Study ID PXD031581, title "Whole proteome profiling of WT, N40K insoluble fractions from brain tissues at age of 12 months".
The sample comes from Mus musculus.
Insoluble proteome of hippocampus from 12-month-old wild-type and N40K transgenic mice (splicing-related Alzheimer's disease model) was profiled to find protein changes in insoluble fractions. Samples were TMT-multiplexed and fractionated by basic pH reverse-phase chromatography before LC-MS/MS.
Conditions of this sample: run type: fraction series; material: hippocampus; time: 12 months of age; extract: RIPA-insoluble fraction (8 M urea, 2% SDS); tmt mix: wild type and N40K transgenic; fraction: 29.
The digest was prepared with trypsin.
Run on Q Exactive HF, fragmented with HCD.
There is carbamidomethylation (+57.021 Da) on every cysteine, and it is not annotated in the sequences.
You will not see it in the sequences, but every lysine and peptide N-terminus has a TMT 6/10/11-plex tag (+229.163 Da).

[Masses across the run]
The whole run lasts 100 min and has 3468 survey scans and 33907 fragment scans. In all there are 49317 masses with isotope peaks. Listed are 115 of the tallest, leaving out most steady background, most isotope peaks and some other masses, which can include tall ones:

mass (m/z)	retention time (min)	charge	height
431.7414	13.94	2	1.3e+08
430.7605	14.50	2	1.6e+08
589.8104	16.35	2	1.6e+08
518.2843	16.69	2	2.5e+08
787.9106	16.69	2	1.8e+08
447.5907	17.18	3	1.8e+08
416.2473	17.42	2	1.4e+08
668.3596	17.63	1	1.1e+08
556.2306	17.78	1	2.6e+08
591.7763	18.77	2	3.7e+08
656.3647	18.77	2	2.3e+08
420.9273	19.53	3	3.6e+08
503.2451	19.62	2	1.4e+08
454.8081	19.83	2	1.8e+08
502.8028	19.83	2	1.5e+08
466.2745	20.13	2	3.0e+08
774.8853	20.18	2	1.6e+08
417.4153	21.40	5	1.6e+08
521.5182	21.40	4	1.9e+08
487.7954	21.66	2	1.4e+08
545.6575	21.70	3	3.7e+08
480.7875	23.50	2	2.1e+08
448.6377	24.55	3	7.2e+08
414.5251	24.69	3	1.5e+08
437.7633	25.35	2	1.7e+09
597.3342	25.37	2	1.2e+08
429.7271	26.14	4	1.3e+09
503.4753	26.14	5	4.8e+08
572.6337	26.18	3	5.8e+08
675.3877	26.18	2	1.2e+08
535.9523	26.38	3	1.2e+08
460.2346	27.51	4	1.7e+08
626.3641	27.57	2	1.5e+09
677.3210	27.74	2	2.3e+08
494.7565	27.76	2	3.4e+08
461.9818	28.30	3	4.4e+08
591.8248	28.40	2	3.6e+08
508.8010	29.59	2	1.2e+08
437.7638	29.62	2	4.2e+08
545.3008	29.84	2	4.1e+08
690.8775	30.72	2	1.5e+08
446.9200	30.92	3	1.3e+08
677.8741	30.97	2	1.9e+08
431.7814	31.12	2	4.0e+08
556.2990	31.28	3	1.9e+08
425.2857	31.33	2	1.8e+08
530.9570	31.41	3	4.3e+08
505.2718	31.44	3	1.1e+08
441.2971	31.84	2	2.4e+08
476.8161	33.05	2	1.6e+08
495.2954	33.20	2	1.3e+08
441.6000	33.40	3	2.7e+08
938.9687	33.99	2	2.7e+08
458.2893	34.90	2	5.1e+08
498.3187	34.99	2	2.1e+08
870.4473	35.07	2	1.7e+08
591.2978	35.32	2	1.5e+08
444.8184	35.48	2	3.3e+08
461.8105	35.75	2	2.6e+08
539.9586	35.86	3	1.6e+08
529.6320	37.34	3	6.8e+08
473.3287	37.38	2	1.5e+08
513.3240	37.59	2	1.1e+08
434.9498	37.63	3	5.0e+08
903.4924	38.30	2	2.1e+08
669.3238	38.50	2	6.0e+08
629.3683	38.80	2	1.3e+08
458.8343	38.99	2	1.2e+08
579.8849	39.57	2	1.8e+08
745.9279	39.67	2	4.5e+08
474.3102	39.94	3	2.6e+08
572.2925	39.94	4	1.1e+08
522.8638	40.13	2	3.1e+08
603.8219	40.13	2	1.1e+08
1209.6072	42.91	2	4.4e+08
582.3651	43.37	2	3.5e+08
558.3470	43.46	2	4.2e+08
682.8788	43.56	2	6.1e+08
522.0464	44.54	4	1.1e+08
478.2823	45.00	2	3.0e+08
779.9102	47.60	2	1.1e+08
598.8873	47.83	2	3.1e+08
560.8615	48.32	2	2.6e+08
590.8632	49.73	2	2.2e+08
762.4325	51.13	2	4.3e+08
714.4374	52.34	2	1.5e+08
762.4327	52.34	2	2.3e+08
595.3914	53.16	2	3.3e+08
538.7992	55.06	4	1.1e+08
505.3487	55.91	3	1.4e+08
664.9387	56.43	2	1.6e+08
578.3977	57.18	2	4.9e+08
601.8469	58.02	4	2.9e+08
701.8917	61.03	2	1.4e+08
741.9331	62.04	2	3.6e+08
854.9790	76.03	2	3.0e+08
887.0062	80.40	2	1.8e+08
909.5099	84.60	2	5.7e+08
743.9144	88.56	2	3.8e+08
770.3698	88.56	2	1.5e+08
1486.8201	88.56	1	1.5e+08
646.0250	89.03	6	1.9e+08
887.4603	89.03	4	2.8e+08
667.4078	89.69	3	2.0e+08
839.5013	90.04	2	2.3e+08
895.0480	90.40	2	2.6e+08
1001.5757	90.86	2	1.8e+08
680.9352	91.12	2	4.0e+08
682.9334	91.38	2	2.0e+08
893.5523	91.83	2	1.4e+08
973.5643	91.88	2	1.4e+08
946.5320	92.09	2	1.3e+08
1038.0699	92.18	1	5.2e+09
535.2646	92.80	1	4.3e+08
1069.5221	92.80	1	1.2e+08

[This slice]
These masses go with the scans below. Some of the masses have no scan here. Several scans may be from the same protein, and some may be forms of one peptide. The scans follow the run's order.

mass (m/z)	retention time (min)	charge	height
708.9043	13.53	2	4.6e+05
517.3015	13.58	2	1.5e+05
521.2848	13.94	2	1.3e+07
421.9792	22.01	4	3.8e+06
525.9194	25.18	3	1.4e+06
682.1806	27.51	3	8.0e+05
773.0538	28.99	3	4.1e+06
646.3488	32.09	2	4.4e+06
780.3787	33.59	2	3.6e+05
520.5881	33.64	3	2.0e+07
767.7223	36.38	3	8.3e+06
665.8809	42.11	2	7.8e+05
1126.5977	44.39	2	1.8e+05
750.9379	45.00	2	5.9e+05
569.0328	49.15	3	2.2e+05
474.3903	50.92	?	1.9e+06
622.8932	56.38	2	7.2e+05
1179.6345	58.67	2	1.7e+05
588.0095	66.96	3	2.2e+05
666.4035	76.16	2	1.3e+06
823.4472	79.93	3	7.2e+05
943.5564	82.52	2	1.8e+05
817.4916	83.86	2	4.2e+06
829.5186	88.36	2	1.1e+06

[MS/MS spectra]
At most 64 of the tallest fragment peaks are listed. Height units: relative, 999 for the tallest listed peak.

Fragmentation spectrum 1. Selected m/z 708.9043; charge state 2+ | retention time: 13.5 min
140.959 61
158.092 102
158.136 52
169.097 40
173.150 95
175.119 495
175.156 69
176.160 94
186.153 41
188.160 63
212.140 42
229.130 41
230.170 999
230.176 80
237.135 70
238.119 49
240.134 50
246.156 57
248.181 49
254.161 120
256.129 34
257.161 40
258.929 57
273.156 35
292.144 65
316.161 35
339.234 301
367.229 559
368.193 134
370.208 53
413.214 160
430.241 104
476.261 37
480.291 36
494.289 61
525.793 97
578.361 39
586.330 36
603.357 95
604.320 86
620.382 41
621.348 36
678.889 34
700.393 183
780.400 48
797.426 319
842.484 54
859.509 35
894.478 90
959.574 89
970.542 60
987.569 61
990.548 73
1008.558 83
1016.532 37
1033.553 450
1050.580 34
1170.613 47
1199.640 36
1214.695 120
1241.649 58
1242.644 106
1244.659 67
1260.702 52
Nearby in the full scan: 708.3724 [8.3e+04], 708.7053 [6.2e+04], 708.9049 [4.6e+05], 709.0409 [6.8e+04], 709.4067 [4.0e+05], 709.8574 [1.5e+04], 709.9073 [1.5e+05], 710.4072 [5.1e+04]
Annotated peaks: y1-NH3 (158.092); PA internal (169.097); y1 (175.119); y2-NH3 (229.130); intact tag (230.170); PSA-H2O internal (238.119); PAA internal (240.134); y2 (246.156); PR internal (254.161); PSA internal (256.129); y3-NH3 (316.161); a1 (339.234); b1 (367.229); PAAQ internal (368.193); y4-NH3 (413.214); y4 (430.241); b7(2+) (494.289); y10(2+) (525.793); b9(2+) (586.330); b3-NH3 (603.357); b3 (620.382); PRPAAQ internal (621.348); precursor-NH3(2+) (700.393); y8-NH3 (780.400); y8 (797.426); b6-NH3 (842.484); b6 (859.509); a7 (959.574); b7-NH3 (970.542); b7 (987.569); y10-NH3 (1033.553); y10 (1050.580)
Rank 1: HPRPAAQPSAR
Estimated confidence: confident, 99%

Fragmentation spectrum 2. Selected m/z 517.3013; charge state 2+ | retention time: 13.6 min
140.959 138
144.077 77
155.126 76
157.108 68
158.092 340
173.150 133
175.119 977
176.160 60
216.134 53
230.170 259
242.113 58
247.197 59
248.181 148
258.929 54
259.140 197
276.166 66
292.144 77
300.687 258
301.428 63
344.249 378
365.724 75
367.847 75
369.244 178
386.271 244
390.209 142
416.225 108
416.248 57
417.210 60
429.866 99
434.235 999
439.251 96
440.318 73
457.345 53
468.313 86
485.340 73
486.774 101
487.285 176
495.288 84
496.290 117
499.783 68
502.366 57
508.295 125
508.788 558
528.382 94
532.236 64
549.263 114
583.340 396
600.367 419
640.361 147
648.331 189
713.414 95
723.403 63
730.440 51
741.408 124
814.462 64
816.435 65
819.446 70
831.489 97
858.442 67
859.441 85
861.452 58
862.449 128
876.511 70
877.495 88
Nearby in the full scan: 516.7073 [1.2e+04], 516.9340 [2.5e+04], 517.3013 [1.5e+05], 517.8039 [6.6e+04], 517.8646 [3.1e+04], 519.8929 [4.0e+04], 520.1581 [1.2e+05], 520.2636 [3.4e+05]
Annotated peaks: y1-H2O (157.108); y1-NH3 (158.092); y1 (175.119); intact tag (230.170); y2-NH3 (259.140); y2 (276.166); b1 (386.271); y4-H2O (416.225); y4-NH3 (417.210); y4 (434.235); a2 (457.345); b2-NH3 (468.313); b2 (485.340); precursor-H2O(2+) (508.295); precursor-NH3(2+) (508.788); y5-NH3 (532.236); y5 (549.263); b3-NH3 (583.340); b3 (600.367); b4-NH3 (640.361); y6 (648.331); b5-NH3 (741.408)
Rank 1: RVDGTTR
Estimated confidence: confident, 99%

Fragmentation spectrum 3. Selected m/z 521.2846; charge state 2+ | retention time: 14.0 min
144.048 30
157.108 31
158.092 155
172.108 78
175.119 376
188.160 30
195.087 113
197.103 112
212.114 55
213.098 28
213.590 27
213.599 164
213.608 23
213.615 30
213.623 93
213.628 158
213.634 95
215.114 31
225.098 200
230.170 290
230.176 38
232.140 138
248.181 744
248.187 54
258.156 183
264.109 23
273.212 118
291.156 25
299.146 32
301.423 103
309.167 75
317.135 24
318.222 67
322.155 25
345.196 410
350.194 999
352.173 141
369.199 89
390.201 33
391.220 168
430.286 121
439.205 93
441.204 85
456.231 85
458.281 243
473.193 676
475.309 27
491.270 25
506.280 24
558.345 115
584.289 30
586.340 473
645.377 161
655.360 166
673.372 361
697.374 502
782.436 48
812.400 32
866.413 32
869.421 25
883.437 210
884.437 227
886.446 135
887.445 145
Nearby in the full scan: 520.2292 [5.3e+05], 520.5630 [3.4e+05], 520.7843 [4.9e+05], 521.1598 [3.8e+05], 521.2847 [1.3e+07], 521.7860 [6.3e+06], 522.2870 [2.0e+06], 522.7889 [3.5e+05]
Annotated peaks: y1-H2O (157.108); y1-NH3 (158.092); y1 (175.119); y2-NH3 (215.114); intact tag (230.170); y2 (232.140); b1 (345.196); y3-NH3 (352.173); y3 (369.199); a2 (430.286); y4-NH3 (439.205); y4 (456.231); b2 (458.281); a3 (558.345); y5 (584.289); b3 (586.340); a4 (645.377); b4-H2O (655.360); b4 (673.372); y6 (697.374)
Rank 1: DLQSHGR
Estimated confidence: confident, 99%

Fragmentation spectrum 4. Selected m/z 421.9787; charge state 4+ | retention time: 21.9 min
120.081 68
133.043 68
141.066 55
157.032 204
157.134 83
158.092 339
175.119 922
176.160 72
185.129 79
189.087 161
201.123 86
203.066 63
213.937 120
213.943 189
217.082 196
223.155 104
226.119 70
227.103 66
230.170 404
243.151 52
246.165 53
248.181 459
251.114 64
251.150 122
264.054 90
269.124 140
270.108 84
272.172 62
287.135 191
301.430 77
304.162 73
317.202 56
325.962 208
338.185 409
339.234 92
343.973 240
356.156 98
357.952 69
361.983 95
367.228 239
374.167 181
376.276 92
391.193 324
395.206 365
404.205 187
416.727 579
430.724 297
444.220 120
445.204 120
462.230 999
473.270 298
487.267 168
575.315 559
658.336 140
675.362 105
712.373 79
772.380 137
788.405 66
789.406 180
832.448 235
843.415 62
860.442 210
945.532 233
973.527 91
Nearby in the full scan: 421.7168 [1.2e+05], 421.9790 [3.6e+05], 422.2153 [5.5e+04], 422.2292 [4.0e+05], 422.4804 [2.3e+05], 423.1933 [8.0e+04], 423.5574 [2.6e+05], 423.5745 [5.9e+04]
Annotated peaks: AL-CO internal (157.134); y1-NH3 (158.092); y1 (175.119); AL internal (185.129); SE-CO internal (189.087); SD internal (203.066); SE internal (217.082); LH-CO internal (223.155); intact tag (230.170); LH internal (251.150); y2-NH3 (287.135); y2 (304.162); b1 (317.202); b4(2+) (338.185); y3-NH3 (374.167); y3 (391.193); b5(2+) (395.206); b6(2+) (430.724); y4-H2O (444.220); y4-NH3 (445.204); y4 (462.230); b7(2+) (487.267); y5 (575.315); b4-NH3 (658.336); b4 (675.362); y6 (712.373); b5-NH3 (772.380); b5 (789.406); a6 (832.448); b6-NH3 (843.415); b6 (860.442); a7 (945.532); b7 (973.527)
Rank 1: SRSDNALHLASER
Estimated confidence: confident, 99%

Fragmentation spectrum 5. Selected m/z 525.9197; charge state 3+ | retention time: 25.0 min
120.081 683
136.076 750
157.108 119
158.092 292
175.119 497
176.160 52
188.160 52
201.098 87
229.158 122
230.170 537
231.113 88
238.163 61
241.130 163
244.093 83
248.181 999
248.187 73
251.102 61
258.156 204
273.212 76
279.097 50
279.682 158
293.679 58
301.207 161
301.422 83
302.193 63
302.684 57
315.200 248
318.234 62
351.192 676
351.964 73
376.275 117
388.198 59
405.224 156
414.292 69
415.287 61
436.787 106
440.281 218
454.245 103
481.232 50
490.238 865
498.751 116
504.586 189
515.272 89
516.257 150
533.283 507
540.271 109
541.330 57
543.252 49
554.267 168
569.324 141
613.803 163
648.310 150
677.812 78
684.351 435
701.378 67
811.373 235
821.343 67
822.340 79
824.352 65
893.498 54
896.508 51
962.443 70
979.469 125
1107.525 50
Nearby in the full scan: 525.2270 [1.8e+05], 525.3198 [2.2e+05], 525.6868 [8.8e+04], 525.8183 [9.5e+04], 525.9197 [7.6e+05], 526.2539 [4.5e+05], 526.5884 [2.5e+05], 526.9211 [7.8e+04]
Annotated peaks: imm. F (120.081); imm. Y (136.076); y1-H2O (157.108); y1-NH3 (158.092); y1 (175.119); b2(2+) (229.158); intact tag (230.170); DQ internal (244.093); DY-CO internal (251.102); y2-CH4SO (258.156); a1 (273.212); DY internal (279.097); b3(2+) (293.679); b1 (301.207); b4(2+) (351.192); y3-CH4SO (405.224); b2-NH3 (440.281); b6-H2O(2+) (481.232); b6(2+) (490.238); precursor-CH4SO(3+) (504.586); y4-CH4SO (533.283); b7(2+) (554.267); b3-NH3 (569.324); y5-CH4SO (648.310); b4-NH3 (684.351); b4 (701.378); y6-CH4SO (811.373); b6-NH3 (962.443); b6 (979.469); b7 (1107.525)
Rank 1: AREDYDQFM[+15.9949]R
Estimated confidence: confident, 99%

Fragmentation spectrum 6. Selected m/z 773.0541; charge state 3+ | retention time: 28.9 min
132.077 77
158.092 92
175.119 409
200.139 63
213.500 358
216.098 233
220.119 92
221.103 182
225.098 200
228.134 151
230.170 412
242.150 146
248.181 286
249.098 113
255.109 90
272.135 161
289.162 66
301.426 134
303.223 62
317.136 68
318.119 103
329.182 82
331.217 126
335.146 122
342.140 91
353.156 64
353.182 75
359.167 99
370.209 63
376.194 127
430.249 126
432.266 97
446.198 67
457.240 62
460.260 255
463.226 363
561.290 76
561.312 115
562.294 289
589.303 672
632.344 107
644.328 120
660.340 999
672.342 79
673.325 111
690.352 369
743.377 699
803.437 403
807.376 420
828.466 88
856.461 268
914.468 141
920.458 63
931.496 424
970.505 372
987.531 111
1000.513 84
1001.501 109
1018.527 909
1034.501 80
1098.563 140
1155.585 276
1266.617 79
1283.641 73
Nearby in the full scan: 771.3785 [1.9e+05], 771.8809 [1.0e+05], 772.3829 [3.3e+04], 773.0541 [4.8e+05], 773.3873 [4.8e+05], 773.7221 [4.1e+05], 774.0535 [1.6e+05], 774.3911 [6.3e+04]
Annotated peaks: y1-NH3 (158.092); y1 (175.119); LN-CO internal (200.139); SQ internal (216.098); HS internal (225.098); LN internal (228.134); intact tag (230.170); QL internal (242.150); y2-NH3 (272.135); y2 (289.162); a1 (303.223); SQL internal (329.182); b1 (331.217); QHS-H2O internal (335.146); QHS internal (353.156); y3-NH3 (359.167); QLQ internal (370.209); y3 (376.194); a2 (432.266); y4-NH3 (446.198); SQLQ internal (457.240); b2 (460.260); y4 (463.226); a3 (561.312); y5 (562.294); b3 (589.303); a4 (632.344); b4 (660.340); y6-H2O (672.342); y6-NH3 (673.325); y6 (690.352); b5-CH4SO (743.377); y7 (803.437); b5 (807.376); b6-CH4SO (856.461); y8-NH3 (914.468); b6 (920.458); y8 (931.496); b7-CH4SO (970.505); y9-H2O (1000.513); y9-NH3 (1001.501); y9 (1018.527); b7 (1034.501); b8-CH4SO (1098.563); y10 (1155.585); y11-NH3 (1266.617); y11 (1283.641)
Rank 1: TEEAM[+15.9949]LNQHSQLQVSSNR
Estimated confidence: confident, 99%

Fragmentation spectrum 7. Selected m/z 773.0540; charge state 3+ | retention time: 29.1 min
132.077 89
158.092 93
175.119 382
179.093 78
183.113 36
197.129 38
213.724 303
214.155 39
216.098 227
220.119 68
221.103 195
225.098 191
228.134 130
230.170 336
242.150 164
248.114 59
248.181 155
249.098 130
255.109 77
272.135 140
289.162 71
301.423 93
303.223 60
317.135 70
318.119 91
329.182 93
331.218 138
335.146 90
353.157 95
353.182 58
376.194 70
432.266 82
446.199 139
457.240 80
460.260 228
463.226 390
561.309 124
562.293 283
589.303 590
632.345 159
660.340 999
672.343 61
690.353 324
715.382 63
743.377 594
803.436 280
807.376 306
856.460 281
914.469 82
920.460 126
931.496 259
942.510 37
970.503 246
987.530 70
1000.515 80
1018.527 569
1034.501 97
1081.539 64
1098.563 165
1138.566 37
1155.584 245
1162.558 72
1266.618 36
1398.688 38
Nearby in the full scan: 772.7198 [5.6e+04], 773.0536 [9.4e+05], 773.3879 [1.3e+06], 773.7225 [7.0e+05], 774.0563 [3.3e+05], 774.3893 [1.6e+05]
Same precursor as scan 6 and at about the same time. Shared peaks include that scan's y3, y4, y5, y6, y7, y8, y9 and y10.
Annotated peaks: y1-NH3 (158.092); y1 (175.119); QL-CO internal (214.155); SQ internal (216.098); HS internal (225.098); LN internal (228.134); intact tag (230.170); QL internal (242.150); y2-NH3 (272.135); y2 (289.162); a1 (303.223); SQL internal (329.182); b1 (331.218); QHS-H2O internal (335.146); QHS internal (353.157); y3 (376.194); a2 (432.266); y4-NH3 (446.199); SQLQ internal (457.240); b2 (460.260); y4 (463.226); a3 (561.309); y5 (562.293); b3 (589.303); a4 (632.345); b4 (660.340); y6-H2O (672.343); y6 (690.353); b5-CH4SO (743.377); y7 (803.436); b5 (807.376); b6-CH4SO (856.460); y8-NH3 (914.469); b6 (920.460); y8 (931.496); b7-CH4SO (970.503); y9-H2O (1000.515); y9 (1018.527); b7 (1034.501); b8-CH4SO (1098.563); y10-NH3 (1138.566); y10 (1155.584); b8 (1162.558); y11-NH3 (1266.618)
Rank 1: TEEAM[+15.9949]LNQHSQLQVSSNR
Estimated confidence: confident, 99%

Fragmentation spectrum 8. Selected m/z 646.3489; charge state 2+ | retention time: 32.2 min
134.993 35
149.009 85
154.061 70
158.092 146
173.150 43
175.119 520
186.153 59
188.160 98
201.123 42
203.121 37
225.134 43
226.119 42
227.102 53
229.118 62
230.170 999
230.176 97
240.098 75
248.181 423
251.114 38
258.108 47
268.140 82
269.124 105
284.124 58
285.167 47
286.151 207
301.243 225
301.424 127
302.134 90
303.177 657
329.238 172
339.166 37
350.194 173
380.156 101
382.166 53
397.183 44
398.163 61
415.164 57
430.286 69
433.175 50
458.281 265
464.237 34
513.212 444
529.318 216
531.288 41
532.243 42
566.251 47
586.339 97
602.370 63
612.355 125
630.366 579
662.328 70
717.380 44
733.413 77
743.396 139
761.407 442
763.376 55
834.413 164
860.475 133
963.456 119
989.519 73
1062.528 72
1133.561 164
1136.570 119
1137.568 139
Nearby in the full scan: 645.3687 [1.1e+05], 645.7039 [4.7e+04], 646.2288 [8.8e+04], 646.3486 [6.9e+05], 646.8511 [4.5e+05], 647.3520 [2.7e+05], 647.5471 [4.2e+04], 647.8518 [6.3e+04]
Annotated peaks: y1-NH3 (158.092); y1 (175.119); VE-CO internal (201.123); VE internal (229.118); intact tag (230.170); EQ-H2O internal (240.098); EQ internal (258.108); EAT-H2O internal (284.124); y2-H2O (285.167); y2-NH3 (286.151); a1 (301.243); EAT internal (302.134); y2 (303.177); b1 (329.238); a2 (430.286); EATM internal (433.175); b2 (458.281); b3 (529.318); y4 (531.288); a4 (602.370); b4-H2O (612.355); b4 (630.366); y5 (662.328); a5 (733.413); b5-H2O (743.396); b5 (761.407); y6 (763.376); y7 (834.413); b6 (860.475); y8 (963.456); b7 (989.519)
Rank 1: VEATMVEQR
Estimated confidence: confident, 99%

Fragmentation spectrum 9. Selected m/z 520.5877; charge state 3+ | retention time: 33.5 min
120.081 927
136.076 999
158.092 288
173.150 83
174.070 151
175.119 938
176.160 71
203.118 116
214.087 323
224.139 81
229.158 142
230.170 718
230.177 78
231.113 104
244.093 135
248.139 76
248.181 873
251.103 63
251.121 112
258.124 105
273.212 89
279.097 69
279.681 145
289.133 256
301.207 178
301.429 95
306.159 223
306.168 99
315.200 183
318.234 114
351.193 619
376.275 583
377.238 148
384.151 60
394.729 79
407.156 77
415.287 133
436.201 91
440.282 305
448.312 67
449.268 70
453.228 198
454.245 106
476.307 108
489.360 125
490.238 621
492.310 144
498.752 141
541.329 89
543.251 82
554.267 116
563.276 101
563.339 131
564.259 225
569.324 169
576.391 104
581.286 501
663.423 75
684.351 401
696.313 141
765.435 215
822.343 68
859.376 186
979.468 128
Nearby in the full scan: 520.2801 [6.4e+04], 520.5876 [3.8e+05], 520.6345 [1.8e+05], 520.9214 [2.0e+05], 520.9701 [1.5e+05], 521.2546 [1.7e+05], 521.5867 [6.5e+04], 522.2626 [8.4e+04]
Against scan 5, this peptide measures about 16.00 Da lighter. Recurring here: scan 5's b1, b2(2+), b4(2+), b6, b6(2+), b7(2+) and y1.
Annotated peaks: imm. F (120.081); imm. Y (136.076); y1-NH3 (158.092); y1 (175.119); b2(2+) (229.158); intact tag (230.170); DQ internal (244.093); DY-CO internal (251.103); a1 (273.212); DY internal (279.097); y2-NH3 (289.133); b1 (301.207); y2 (306.159); b4(2+) (351.193); YDQ internal (407.156); y3-NH3 (436.201); b2-NH3 (440.282); y3 (453.228); b6(2+) (490.238); b7(2+) (554.267); y4-H2O (563.276); y4-NH3 (564.259); b3-NH3 (569.324); y4 (581.286); b4-NH3 (684.351); y5 (696.313); y6 (859.376); b6 (979.468)
Rank 1: AREDYDQFMR
Estimated confidence: confident, 99%

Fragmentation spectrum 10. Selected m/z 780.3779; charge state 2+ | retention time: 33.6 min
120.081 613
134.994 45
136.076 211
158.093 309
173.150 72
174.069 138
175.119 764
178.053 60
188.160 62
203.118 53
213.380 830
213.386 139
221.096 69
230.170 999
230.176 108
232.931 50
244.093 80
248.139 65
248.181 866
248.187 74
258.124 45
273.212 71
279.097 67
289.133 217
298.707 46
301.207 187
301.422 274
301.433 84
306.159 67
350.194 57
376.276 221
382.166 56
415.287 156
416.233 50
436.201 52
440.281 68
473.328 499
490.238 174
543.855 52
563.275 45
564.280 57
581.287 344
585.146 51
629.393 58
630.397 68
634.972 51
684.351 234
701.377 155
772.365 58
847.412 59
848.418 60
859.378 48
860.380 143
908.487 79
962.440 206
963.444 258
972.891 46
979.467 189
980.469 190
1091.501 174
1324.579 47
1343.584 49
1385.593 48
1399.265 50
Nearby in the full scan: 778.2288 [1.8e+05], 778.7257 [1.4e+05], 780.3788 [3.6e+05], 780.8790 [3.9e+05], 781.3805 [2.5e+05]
The same neutral mass as scan 9, in a different charge state and at about the same time. The peaks in common include that scan's b1, b6, b6(2+), y1, y2, y4 and y6.
Annotated peaks: imm. F (120.081); imm. Y (136.076); y1-NH3 (158.093); y1 (175.119); intact tag (230.170); a1 (273.212); y2-NH3 (289.133); b1 (301.207); y2 (306.159); y3-NH3 (436.201); b2-NH3 (440.281); b6(2+) (490.238); y4-H2O (563.275); y4 (581.287); b4-NH3 (684.351); b4 (701.377); b5-NH3 (847.412); b5-NH3+i (848.418); y6 (859.378); b6-NH3 (962.440); b6 (979.467); b6+i (980.469)
Rank 1: AREDYDQFMR
Estimated confidence: confident, 99%

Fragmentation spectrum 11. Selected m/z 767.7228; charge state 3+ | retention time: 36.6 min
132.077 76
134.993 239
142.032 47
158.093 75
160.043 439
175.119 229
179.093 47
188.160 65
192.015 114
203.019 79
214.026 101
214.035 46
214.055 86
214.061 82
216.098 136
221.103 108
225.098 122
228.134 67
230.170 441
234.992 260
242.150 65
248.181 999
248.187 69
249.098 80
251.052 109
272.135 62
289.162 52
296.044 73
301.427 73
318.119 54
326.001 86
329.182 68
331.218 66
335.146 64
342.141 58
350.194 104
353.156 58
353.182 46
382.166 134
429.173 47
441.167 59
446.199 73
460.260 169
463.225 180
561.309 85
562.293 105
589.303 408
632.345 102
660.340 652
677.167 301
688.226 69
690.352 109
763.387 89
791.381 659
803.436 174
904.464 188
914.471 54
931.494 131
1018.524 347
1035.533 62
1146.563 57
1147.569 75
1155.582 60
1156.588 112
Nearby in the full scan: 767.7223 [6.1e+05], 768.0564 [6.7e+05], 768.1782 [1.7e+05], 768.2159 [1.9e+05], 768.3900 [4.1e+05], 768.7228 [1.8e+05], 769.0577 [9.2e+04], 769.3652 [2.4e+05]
Against scan 7, this peptide measures about 15.99 Da lighter. Recurring here: scan 7's y1, y2, y4, y5, y6, y7, y8 and y10. Moved by the same mass: that scan's b5 to 791.381, b6 to 904.464, b8 to 1146.563.
Annotated peaks: y1-NH3 (158.093); y1 (175.119); SQ internal (216.098); HS internal (225.098); LN internal (228.134); intact tag (230.170); QL internal (242.150); y2-NH3 (272.135); y2 (289.162); SQL internal (329.182); b1 (331.218); QHS-H2O internal (335.146); QHS internal (353.156); y4-NH3 (446.199); b2 (460.260); y4 (463.225); a3 (561.309); y5 (562.293); b3 (589.303); a4 (632.345); b4 (660.340); y6 (690.352); a5 (763.387); b5 (791.381); y7 (803.436); b6 (904.464); y8-NH3 (914.471); y8 (931.494); b8 (1146.563); b8+i (1147.569); y10 (1155.582)
Rank 1: TEEAMLNQHSQLQVSSNR
Estimated confidence: confident, 99%

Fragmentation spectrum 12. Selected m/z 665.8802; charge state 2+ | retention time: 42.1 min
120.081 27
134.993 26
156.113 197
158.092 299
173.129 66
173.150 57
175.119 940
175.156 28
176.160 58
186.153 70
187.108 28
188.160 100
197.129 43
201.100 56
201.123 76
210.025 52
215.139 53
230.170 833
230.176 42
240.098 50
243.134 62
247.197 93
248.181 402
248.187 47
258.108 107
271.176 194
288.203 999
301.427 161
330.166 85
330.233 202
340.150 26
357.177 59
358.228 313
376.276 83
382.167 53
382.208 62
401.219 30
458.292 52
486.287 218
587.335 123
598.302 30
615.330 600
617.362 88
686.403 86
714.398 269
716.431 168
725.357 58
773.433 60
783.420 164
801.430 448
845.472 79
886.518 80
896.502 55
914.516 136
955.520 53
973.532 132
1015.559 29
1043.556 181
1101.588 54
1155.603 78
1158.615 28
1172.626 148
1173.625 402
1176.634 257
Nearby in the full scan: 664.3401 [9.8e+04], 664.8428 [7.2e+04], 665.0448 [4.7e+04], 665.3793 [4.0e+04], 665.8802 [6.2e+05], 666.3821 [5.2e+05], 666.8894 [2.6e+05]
Annotated peaks: y1-NH3 (158.092); SL-CO internal (173.129); y1 (175.119); VS internal (187.108); SL internal (201.123); LE-CO internal (215.139); intact tag (230.170); QE-H2O internal (240.098); LE internal (243.134); QE internal (258.108); y2-NH3 (271.176); y2 (288.203); SLE internal (330.166); a1 (330.233); QEV internal (357.177); b1 (358.228); a2 (458.292); b2 (486.287); a3 (587.335); b3-NH3 (598.302); b3 (615.330); y5 (617.362); a4 (686.403); b4 (714.398); y6 (716.431); a5 (773.433); b5-H2O (783.420); b5 (801.430); y7 (845.472); a6 (886.518); b6-H2O (896.502); b6 (914.516); y8-H2O (955.520); y8 (973.532); a7 (1015.559); b7 (1043.556)
Rank 1: QQEVSLELR
Estimated confidence: confident, 99%

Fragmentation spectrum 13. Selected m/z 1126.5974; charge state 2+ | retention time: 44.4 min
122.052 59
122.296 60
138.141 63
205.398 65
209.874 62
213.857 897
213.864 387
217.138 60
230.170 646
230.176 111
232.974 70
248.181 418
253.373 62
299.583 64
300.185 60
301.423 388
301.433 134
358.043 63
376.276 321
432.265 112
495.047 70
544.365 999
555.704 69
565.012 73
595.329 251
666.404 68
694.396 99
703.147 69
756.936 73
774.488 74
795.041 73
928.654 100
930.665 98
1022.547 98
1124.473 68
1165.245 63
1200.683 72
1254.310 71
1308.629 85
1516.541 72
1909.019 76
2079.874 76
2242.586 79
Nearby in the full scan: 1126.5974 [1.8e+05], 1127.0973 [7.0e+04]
Annotated peaks: intact tag (230.170); y1 (376.276); b2 (432.265); y3 (544.365); b3 (595.329); a4 (666.404); b4 (694.396); b9 (1308.629)
Rank 1: TTYVNQNEEVVSDPAK
Estimated confidence: probable, 90%

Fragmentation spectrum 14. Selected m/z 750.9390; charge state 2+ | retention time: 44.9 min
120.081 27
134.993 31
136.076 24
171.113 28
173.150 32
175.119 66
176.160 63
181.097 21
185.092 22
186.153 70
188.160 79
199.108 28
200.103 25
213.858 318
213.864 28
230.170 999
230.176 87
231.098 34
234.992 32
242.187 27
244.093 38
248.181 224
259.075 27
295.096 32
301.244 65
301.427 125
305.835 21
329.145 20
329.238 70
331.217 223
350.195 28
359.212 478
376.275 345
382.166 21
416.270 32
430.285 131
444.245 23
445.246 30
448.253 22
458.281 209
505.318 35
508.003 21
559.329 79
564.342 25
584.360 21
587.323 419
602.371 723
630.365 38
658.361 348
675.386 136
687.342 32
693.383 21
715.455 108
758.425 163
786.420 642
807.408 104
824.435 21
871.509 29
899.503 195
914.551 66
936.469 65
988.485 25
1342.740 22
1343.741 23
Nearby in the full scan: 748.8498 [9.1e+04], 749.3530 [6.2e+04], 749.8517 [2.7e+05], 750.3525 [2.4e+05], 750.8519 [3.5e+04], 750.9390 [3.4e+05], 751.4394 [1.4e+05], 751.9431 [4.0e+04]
Annotated peaks: AQ internal (200.103); intact tag (230.170); EAQ internal (329.145); a1 (331.217); b1 (359.212); y1 (376.275); a2 (430.285); b2 (458.281); y2 (505.318); a3 (559.329); y3-H2O (584.360); b3 (587.323); y3 (602.371); a4 (630.365); b4 (658.361); y4 (715.455); a5 (758.425); b5 (786.420); a6 (871.509); b6 (899.503); y6 (914.551)
Rank 1: EVEAQLPEK
Estimated confidence: confident, 99%

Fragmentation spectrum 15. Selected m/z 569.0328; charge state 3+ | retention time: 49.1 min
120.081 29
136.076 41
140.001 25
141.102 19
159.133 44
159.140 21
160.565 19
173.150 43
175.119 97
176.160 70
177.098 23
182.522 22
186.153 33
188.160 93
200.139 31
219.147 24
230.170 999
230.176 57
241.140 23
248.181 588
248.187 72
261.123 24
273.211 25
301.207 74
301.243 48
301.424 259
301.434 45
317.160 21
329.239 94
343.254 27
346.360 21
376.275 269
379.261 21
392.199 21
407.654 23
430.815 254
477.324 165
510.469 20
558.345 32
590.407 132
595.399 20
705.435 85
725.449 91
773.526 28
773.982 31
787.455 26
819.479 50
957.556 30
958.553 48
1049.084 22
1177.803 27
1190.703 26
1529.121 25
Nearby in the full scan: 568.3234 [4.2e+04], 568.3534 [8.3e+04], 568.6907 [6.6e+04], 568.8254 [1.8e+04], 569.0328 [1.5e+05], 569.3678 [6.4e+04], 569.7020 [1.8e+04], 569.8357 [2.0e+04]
Annotated peaks: intact tag (230.170); a1 (301.243); b1 (329.239); y1 (376.275); y2 (477.324); b6(2+) (558.345); y3 (590.407); y4 (705.435); b3 (773.526); y5 (819.479)
Rank 1: VKSLNDITK
Estimated confidence: confident, 99%

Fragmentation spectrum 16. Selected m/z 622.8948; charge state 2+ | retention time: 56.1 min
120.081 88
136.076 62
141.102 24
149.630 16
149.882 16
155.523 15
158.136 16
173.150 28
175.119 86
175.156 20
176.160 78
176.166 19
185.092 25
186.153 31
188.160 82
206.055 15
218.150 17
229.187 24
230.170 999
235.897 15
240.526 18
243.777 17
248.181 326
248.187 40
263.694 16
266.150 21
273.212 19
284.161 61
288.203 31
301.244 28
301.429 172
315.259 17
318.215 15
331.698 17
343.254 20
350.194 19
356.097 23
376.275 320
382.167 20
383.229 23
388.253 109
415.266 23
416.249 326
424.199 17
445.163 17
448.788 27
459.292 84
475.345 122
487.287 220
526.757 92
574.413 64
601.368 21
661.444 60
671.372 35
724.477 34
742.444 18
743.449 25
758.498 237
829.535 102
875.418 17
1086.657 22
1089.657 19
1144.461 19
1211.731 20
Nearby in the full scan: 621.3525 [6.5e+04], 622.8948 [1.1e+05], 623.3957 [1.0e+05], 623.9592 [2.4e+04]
Annotated peaks: intact tag (230.170); PSV-H2O internal (266.150); PSV internal (284.161); y1 (376.275); PSVV internal (383.229); a1 (388.253); y6(2+) (415.266); b1 (416.249); a2 (459.292); y2 (475.345); b2 (487.287); y3 (574.413); y4 (661.444); b4 (671.372); y5 (758.498); y6 (829.535)
Rank 1: WAPSVVK
Estimated confidence: confident, 99%

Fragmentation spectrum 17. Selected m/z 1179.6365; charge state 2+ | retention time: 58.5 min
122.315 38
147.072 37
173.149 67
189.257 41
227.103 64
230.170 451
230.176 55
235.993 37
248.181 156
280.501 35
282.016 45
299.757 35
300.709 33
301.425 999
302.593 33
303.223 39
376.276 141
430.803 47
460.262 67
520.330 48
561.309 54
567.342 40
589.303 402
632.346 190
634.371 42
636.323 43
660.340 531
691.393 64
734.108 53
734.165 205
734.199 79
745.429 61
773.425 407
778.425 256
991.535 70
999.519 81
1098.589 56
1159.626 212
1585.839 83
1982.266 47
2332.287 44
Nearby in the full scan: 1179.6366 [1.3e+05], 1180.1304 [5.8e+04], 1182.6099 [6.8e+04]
Annotated peaks: PE internal (227.103); intact tag (230.170); a1 (303.223); y1 (376.276); b2 (460.262); y3 (520.330); a3 (561.309); b3 (589.303); a4 (632.346); y5 (634.371); b4 (660.340); y6 (691.393); a5 (745.429); b5 (773.425); y7 (778.425); y9 (991.535); b7 (999.519); b8 (1098.589); y11 (1159.626); y15 (1585.839)
Rank 1: TEEALPEVTPANVSGGGGSK
Estimated confidence: confident, 99%

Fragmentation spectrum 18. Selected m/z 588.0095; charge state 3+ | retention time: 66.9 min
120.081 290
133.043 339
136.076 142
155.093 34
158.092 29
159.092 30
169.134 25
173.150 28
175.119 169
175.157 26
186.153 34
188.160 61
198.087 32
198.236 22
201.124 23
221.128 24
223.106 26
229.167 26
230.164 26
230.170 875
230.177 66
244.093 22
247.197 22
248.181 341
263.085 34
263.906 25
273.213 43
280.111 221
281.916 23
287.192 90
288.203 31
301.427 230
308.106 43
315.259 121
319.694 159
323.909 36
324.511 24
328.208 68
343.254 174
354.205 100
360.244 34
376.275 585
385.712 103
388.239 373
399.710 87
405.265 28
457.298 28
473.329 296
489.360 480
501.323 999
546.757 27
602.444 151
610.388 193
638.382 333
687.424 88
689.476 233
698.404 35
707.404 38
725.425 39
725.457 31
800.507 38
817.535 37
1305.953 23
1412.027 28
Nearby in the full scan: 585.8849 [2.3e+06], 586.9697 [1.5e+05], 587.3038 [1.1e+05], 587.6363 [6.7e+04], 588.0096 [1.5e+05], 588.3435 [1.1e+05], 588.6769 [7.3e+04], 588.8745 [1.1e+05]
Annotated peaks: imm. F (120.081); imm. C(cam) (133.043); SI internal (201.124); intact tag (230.170); CF-CO internal (280.111); b1 (287.192); CF internal (308.106); b4(2+) (319.694); a2 (360.244); y1 (376.275); b2 (388.239); b5(2+) (399.710); a3 (473.329); y2 (489.360); b3 (501.323); y3 (602.444); a4 (610.388); b4 (638.382); y4 (689.476); y5-NH3 (800.507); y5 (817.535)
Rank 1: GTLHCFQSIIK
Estimated confidence: confident, 99%

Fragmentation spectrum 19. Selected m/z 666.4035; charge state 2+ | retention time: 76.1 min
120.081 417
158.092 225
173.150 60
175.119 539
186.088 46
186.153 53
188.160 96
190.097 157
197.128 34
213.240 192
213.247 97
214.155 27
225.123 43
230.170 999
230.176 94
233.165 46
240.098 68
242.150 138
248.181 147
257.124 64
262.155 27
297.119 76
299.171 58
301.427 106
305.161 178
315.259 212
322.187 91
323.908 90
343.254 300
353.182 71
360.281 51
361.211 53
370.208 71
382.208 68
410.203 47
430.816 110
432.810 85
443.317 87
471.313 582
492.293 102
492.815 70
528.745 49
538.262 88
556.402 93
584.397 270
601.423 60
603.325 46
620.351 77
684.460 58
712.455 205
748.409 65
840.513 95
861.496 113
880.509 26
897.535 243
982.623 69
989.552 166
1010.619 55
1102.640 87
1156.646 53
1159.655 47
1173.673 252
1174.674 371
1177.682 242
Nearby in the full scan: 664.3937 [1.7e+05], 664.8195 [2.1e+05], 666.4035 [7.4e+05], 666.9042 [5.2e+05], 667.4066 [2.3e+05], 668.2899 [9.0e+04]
Annotated peaks: imm. F (120.081); y1-NH3 (158.092); y1 (175.119); QG internal (186.088); QL-CO internal (214.155); intact tag (230.170); QL internal (242.150); QQ internal (257.124); QGL internal (299.171); y2-NH3 (305.161); a1 (315.259); y2 (322.187); b1 (343.254); QLQ internal (370.208); a2 (443.317); b2 (471.313); y4 (492.293); a3 (556.402); b3 (584.397); y5-NH3 (603.325); y5 (620.351); a4 (684.460); b4 (712.455); y6 (748.409); b5 (840.513); y7 (861.496); b6-NH3 (880.509); b6 (897.535); a7 (982.623); y8 (989.552); b7 (1010.619)
Rank 1: LQLQQGLFR
Estimated confidence: confident, 99%

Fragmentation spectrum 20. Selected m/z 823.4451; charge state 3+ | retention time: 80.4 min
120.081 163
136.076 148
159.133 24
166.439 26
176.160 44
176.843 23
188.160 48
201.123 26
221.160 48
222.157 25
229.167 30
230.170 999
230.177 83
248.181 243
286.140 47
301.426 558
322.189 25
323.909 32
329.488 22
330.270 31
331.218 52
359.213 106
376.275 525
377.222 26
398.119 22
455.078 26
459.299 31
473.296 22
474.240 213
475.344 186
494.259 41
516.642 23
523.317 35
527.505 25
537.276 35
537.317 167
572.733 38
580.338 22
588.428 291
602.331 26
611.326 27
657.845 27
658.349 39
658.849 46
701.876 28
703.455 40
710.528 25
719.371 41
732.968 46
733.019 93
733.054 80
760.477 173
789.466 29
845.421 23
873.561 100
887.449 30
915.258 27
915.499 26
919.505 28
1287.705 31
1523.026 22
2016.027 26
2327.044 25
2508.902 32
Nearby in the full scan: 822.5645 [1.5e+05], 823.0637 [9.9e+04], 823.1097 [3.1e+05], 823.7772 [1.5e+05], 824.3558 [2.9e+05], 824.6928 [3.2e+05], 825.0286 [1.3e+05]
Annotated peaks: none made
Rank 1: no reliable match

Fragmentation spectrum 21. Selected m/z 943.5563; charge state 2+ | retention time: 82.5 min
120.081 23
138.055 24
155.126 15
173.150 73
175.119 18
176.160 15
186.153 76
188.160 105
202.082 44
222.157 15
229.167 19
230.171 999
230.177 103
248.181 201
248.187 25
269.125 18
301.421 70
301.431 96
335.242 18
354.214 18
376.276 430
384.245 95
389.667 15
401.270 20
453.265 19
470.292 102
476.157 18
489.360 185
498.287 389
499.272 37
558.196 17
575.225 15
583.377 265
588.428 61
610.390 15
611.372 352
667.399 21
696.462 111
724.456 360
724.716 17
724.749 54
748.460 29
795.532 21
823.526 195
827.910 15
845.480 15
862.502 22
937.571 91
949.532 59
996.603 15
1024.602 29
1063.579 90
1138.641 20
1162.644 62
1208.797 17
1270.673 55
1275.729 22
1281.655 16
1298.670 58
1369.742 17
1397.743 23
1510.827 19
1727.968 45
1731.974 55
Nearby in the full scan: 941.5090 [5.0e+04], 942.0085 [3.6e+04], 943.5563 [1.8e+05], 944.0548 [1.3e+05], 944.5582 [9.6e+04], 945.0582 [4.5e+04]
Annotated peaks: NS internal (202.082); intact tag (230.171); y1 (376.276); b2 (384.245); a3 (470.292); NSNC internal (476.157); y2 (489.360); b3 (498.287); a4 (583.377); y3 (588.428); b4 (611.372); a5 (696.462); b5 (724.456); y4 (748.460); a6 (795.532); b6 (823.526); y5-NH3 (845.480); y5 (862.502); b7 (937.571); y6 (949.532); a8 (996.603); b8 (1024.602); y7 (1063.579); b9 (1138.641); y8 (1162.644); a10 (1270.673); y9 (1275.729); b10-NH3 (1281.655); b10 (1298.670); a11 (1369.742); b11 (1397.743); b12 (1510.827)
Rank 1: PGNLLVNSNCVLK
Estimated confidence: confident, 99%

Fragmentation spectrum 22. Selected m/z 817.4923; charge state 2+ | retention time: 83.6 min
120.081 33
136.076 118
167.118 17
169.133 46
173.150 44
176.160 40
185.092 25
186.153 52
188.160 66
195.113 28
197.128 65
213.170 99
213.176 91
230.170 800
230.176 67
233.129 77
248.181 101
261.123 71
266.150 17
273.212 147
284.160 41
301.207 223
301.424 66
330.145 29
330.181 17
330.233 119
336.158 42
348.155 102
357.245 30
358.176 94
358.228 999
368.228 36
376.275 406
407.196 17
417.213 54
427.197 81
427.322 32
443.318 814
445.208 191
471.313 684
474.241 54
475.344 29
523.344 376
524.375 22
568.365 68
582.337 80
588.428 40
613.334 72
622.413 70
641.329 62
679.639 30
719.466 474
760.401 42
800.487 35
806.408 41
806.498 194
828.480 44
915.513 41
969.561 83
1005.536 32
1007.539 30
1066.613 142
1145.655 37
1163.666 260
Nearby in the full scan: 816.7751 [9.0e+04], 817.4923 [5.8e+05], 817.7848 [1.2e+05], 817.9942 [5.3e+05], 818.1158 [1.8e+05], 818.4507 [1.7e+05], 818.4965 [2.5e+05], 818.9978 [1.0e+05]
Annotated peaks: imm. F (120.081); imm. Y (136.076); PP-CO internal (167.118); PV-CO internal (169.133); SP internal (185.092); PP internal (195.113); PV internal (197.128); intact tag (230.170); PY-CO internal (233.129); PY internal (261.123); SPV-H2O internal (266.150); a1 (273.212); SPV internal (284.160); b1 (301.207); PYS-H2O internal (330.145); a2 (330.233); PYS internal (348.155); PPY internal (358.176); b2 (358.228); y1 (376.275); a3 (443.318); PPYS internal (445.208); b3 (471.313); y2 (523.344); b4 (568.365); y8(2+) (582.337); y3 (622.413); PPYSPV internal (641.329); y4 (719.466); a6 (800.487); y5 (806.498); b6 (828.480); b7 (915.513); y6 (969.561); y7 (1066.613); y8-H2O (1145.655); y8 (1163.666)
Rank 1: AGLPPYSPVFK
Estimated confidence: confident, 99%

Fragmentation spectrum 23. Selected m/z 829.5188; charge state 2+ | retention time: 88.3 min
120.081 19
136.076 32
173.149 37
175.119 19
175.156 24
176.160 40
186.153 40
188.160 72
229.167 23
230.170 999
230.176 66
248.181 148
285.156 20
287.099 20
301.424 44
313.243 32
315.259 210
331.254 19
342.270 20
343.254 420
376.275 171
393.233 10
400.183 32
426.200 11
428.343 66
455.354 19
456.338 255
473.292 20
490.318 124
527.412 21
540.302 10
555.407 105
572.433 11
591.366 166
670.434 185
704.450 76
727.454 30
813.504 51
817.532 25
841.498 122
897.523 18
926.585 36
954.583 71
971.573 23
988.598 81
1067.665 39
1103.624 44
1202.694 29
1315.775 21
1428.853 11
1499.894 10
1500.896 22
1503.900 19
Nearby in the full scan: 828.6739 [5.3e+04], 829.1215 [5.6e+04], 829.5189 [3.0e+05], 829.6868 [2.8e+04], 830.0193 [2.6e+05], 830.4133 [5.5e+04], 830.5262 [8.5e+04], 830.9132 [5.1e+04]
Annotated peaks: intact tag (230.170); GNL internal (285.156); DGN internal (287.099); a1 (315.259); b1 (343.254); y1 (376.275); DGNL internal (400.183); a2 (428.343); b2 (456.338); y2-NH3 (473.292); y2 (490.318); a3 (527.412); b3 (555.407); y3 (591.366); b4 (670.434); y4 (704.450); b5 (727.454); a6 (813.504); y5 (817.532); b6 (841.498); a7 (926.585); b7 (954.583); y7-NH3 (971.573); y7 (988.598); b8 (1067.665); y8 (1103.624); y9 (1202.694); y10 (1315.775)
Rank 1: LIVDGNLLTNK
Estimated confidence: confident, 99%

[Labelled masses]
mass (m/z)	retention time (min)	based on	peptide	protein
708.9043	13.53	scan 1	HPRPAAQPSAR	Mtch1
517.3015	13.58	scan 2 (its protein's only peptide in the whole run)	RVDGTTR	Wasf3 (rests on one peptide)
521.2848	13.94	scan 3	DLQSHGR	Prickle2
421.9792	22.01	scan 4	SRSDNALHLASER	Prickle2
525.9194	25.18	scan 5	AREDYDQFM[+15.9949]R	Prickle2
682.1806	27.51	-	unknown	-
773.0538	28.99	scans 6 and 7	TEEAM[+15.9949]LNQHSQLQVSSNR	Prickle2
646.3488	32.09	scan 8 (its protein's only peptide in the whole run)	VEATMVEQR	Mrps5 (rests on one peptide)
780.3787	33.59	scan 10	AREDYDQFMR	Prickle2
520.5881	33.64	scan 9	AREDYDQFMR	Prickle2
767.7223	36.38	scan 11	TEEAMLNQHSQLQVSSNR	Prickle2
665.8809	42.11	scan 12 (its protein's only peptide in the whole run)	QQEVSLELR	Hapln3 (rests on one peptide)
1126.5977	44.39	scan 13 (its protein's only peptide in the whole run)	TTYVNQNEEVVSDPAK	Kcnh7 (rests on one peptide)
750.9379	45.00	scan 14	EVEAQLPEK	Smarca4
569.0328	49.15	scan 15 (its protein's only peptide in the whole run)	VKSLNDITK	Atp5po (rests on one peptide)
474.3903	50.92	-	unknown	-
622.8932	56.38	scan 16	WAPSVVK	Smarca4 (or a close relative)
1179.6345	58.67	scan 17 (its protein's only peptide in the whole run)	TEEALPEVTPANVSGGGGSK	Cntn4 (rests on one peptide)
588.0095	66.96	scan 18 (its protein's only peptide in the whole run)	GTLHCFQSIIK	Slc25a29 (rests on one peptide)
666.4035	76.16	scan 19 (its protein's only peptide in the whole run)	LQLQQGLFR	Gan (rests on one peptide)
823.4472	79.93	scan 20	unknown	-
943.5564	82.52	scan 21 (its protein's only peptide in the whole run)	PGNLLVNSNCVLK	Nlk (rests on one peptide)
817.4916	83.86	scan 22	AGLPPYSPVFK	Mtch1
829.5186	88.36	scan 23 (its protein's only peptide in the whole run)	LIVDGNLLTNK	Flrt2 (rests on one peptide)

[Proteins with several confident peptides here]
- Scans 1 and 22: 2 peptides of Mitochondrial carrier homolog 1 (Mtch1, Q791T5). These scans cover residues 53-63 and 344-354 of its 389 residues.
- Scans 3, 4, 5, 6, 7, 9, 10 and 11: 4 peptides of Prickle-like protein 2 (Prickle2, Q80Y24). These scans cover residues 347-364, 633-639, 694-706 and 720-729 of its 845 residues.
- Scans 14 and 16: 2 peptides of SWI/SNF-related matrix-associated actin-dependent regulator of chromatin subfamily A member 4 (Smarca4, Q3TKT4). These scans cover residues 825-831 and 983-991 of its 1613 residues. 1 of the peptides could also come from a close relative.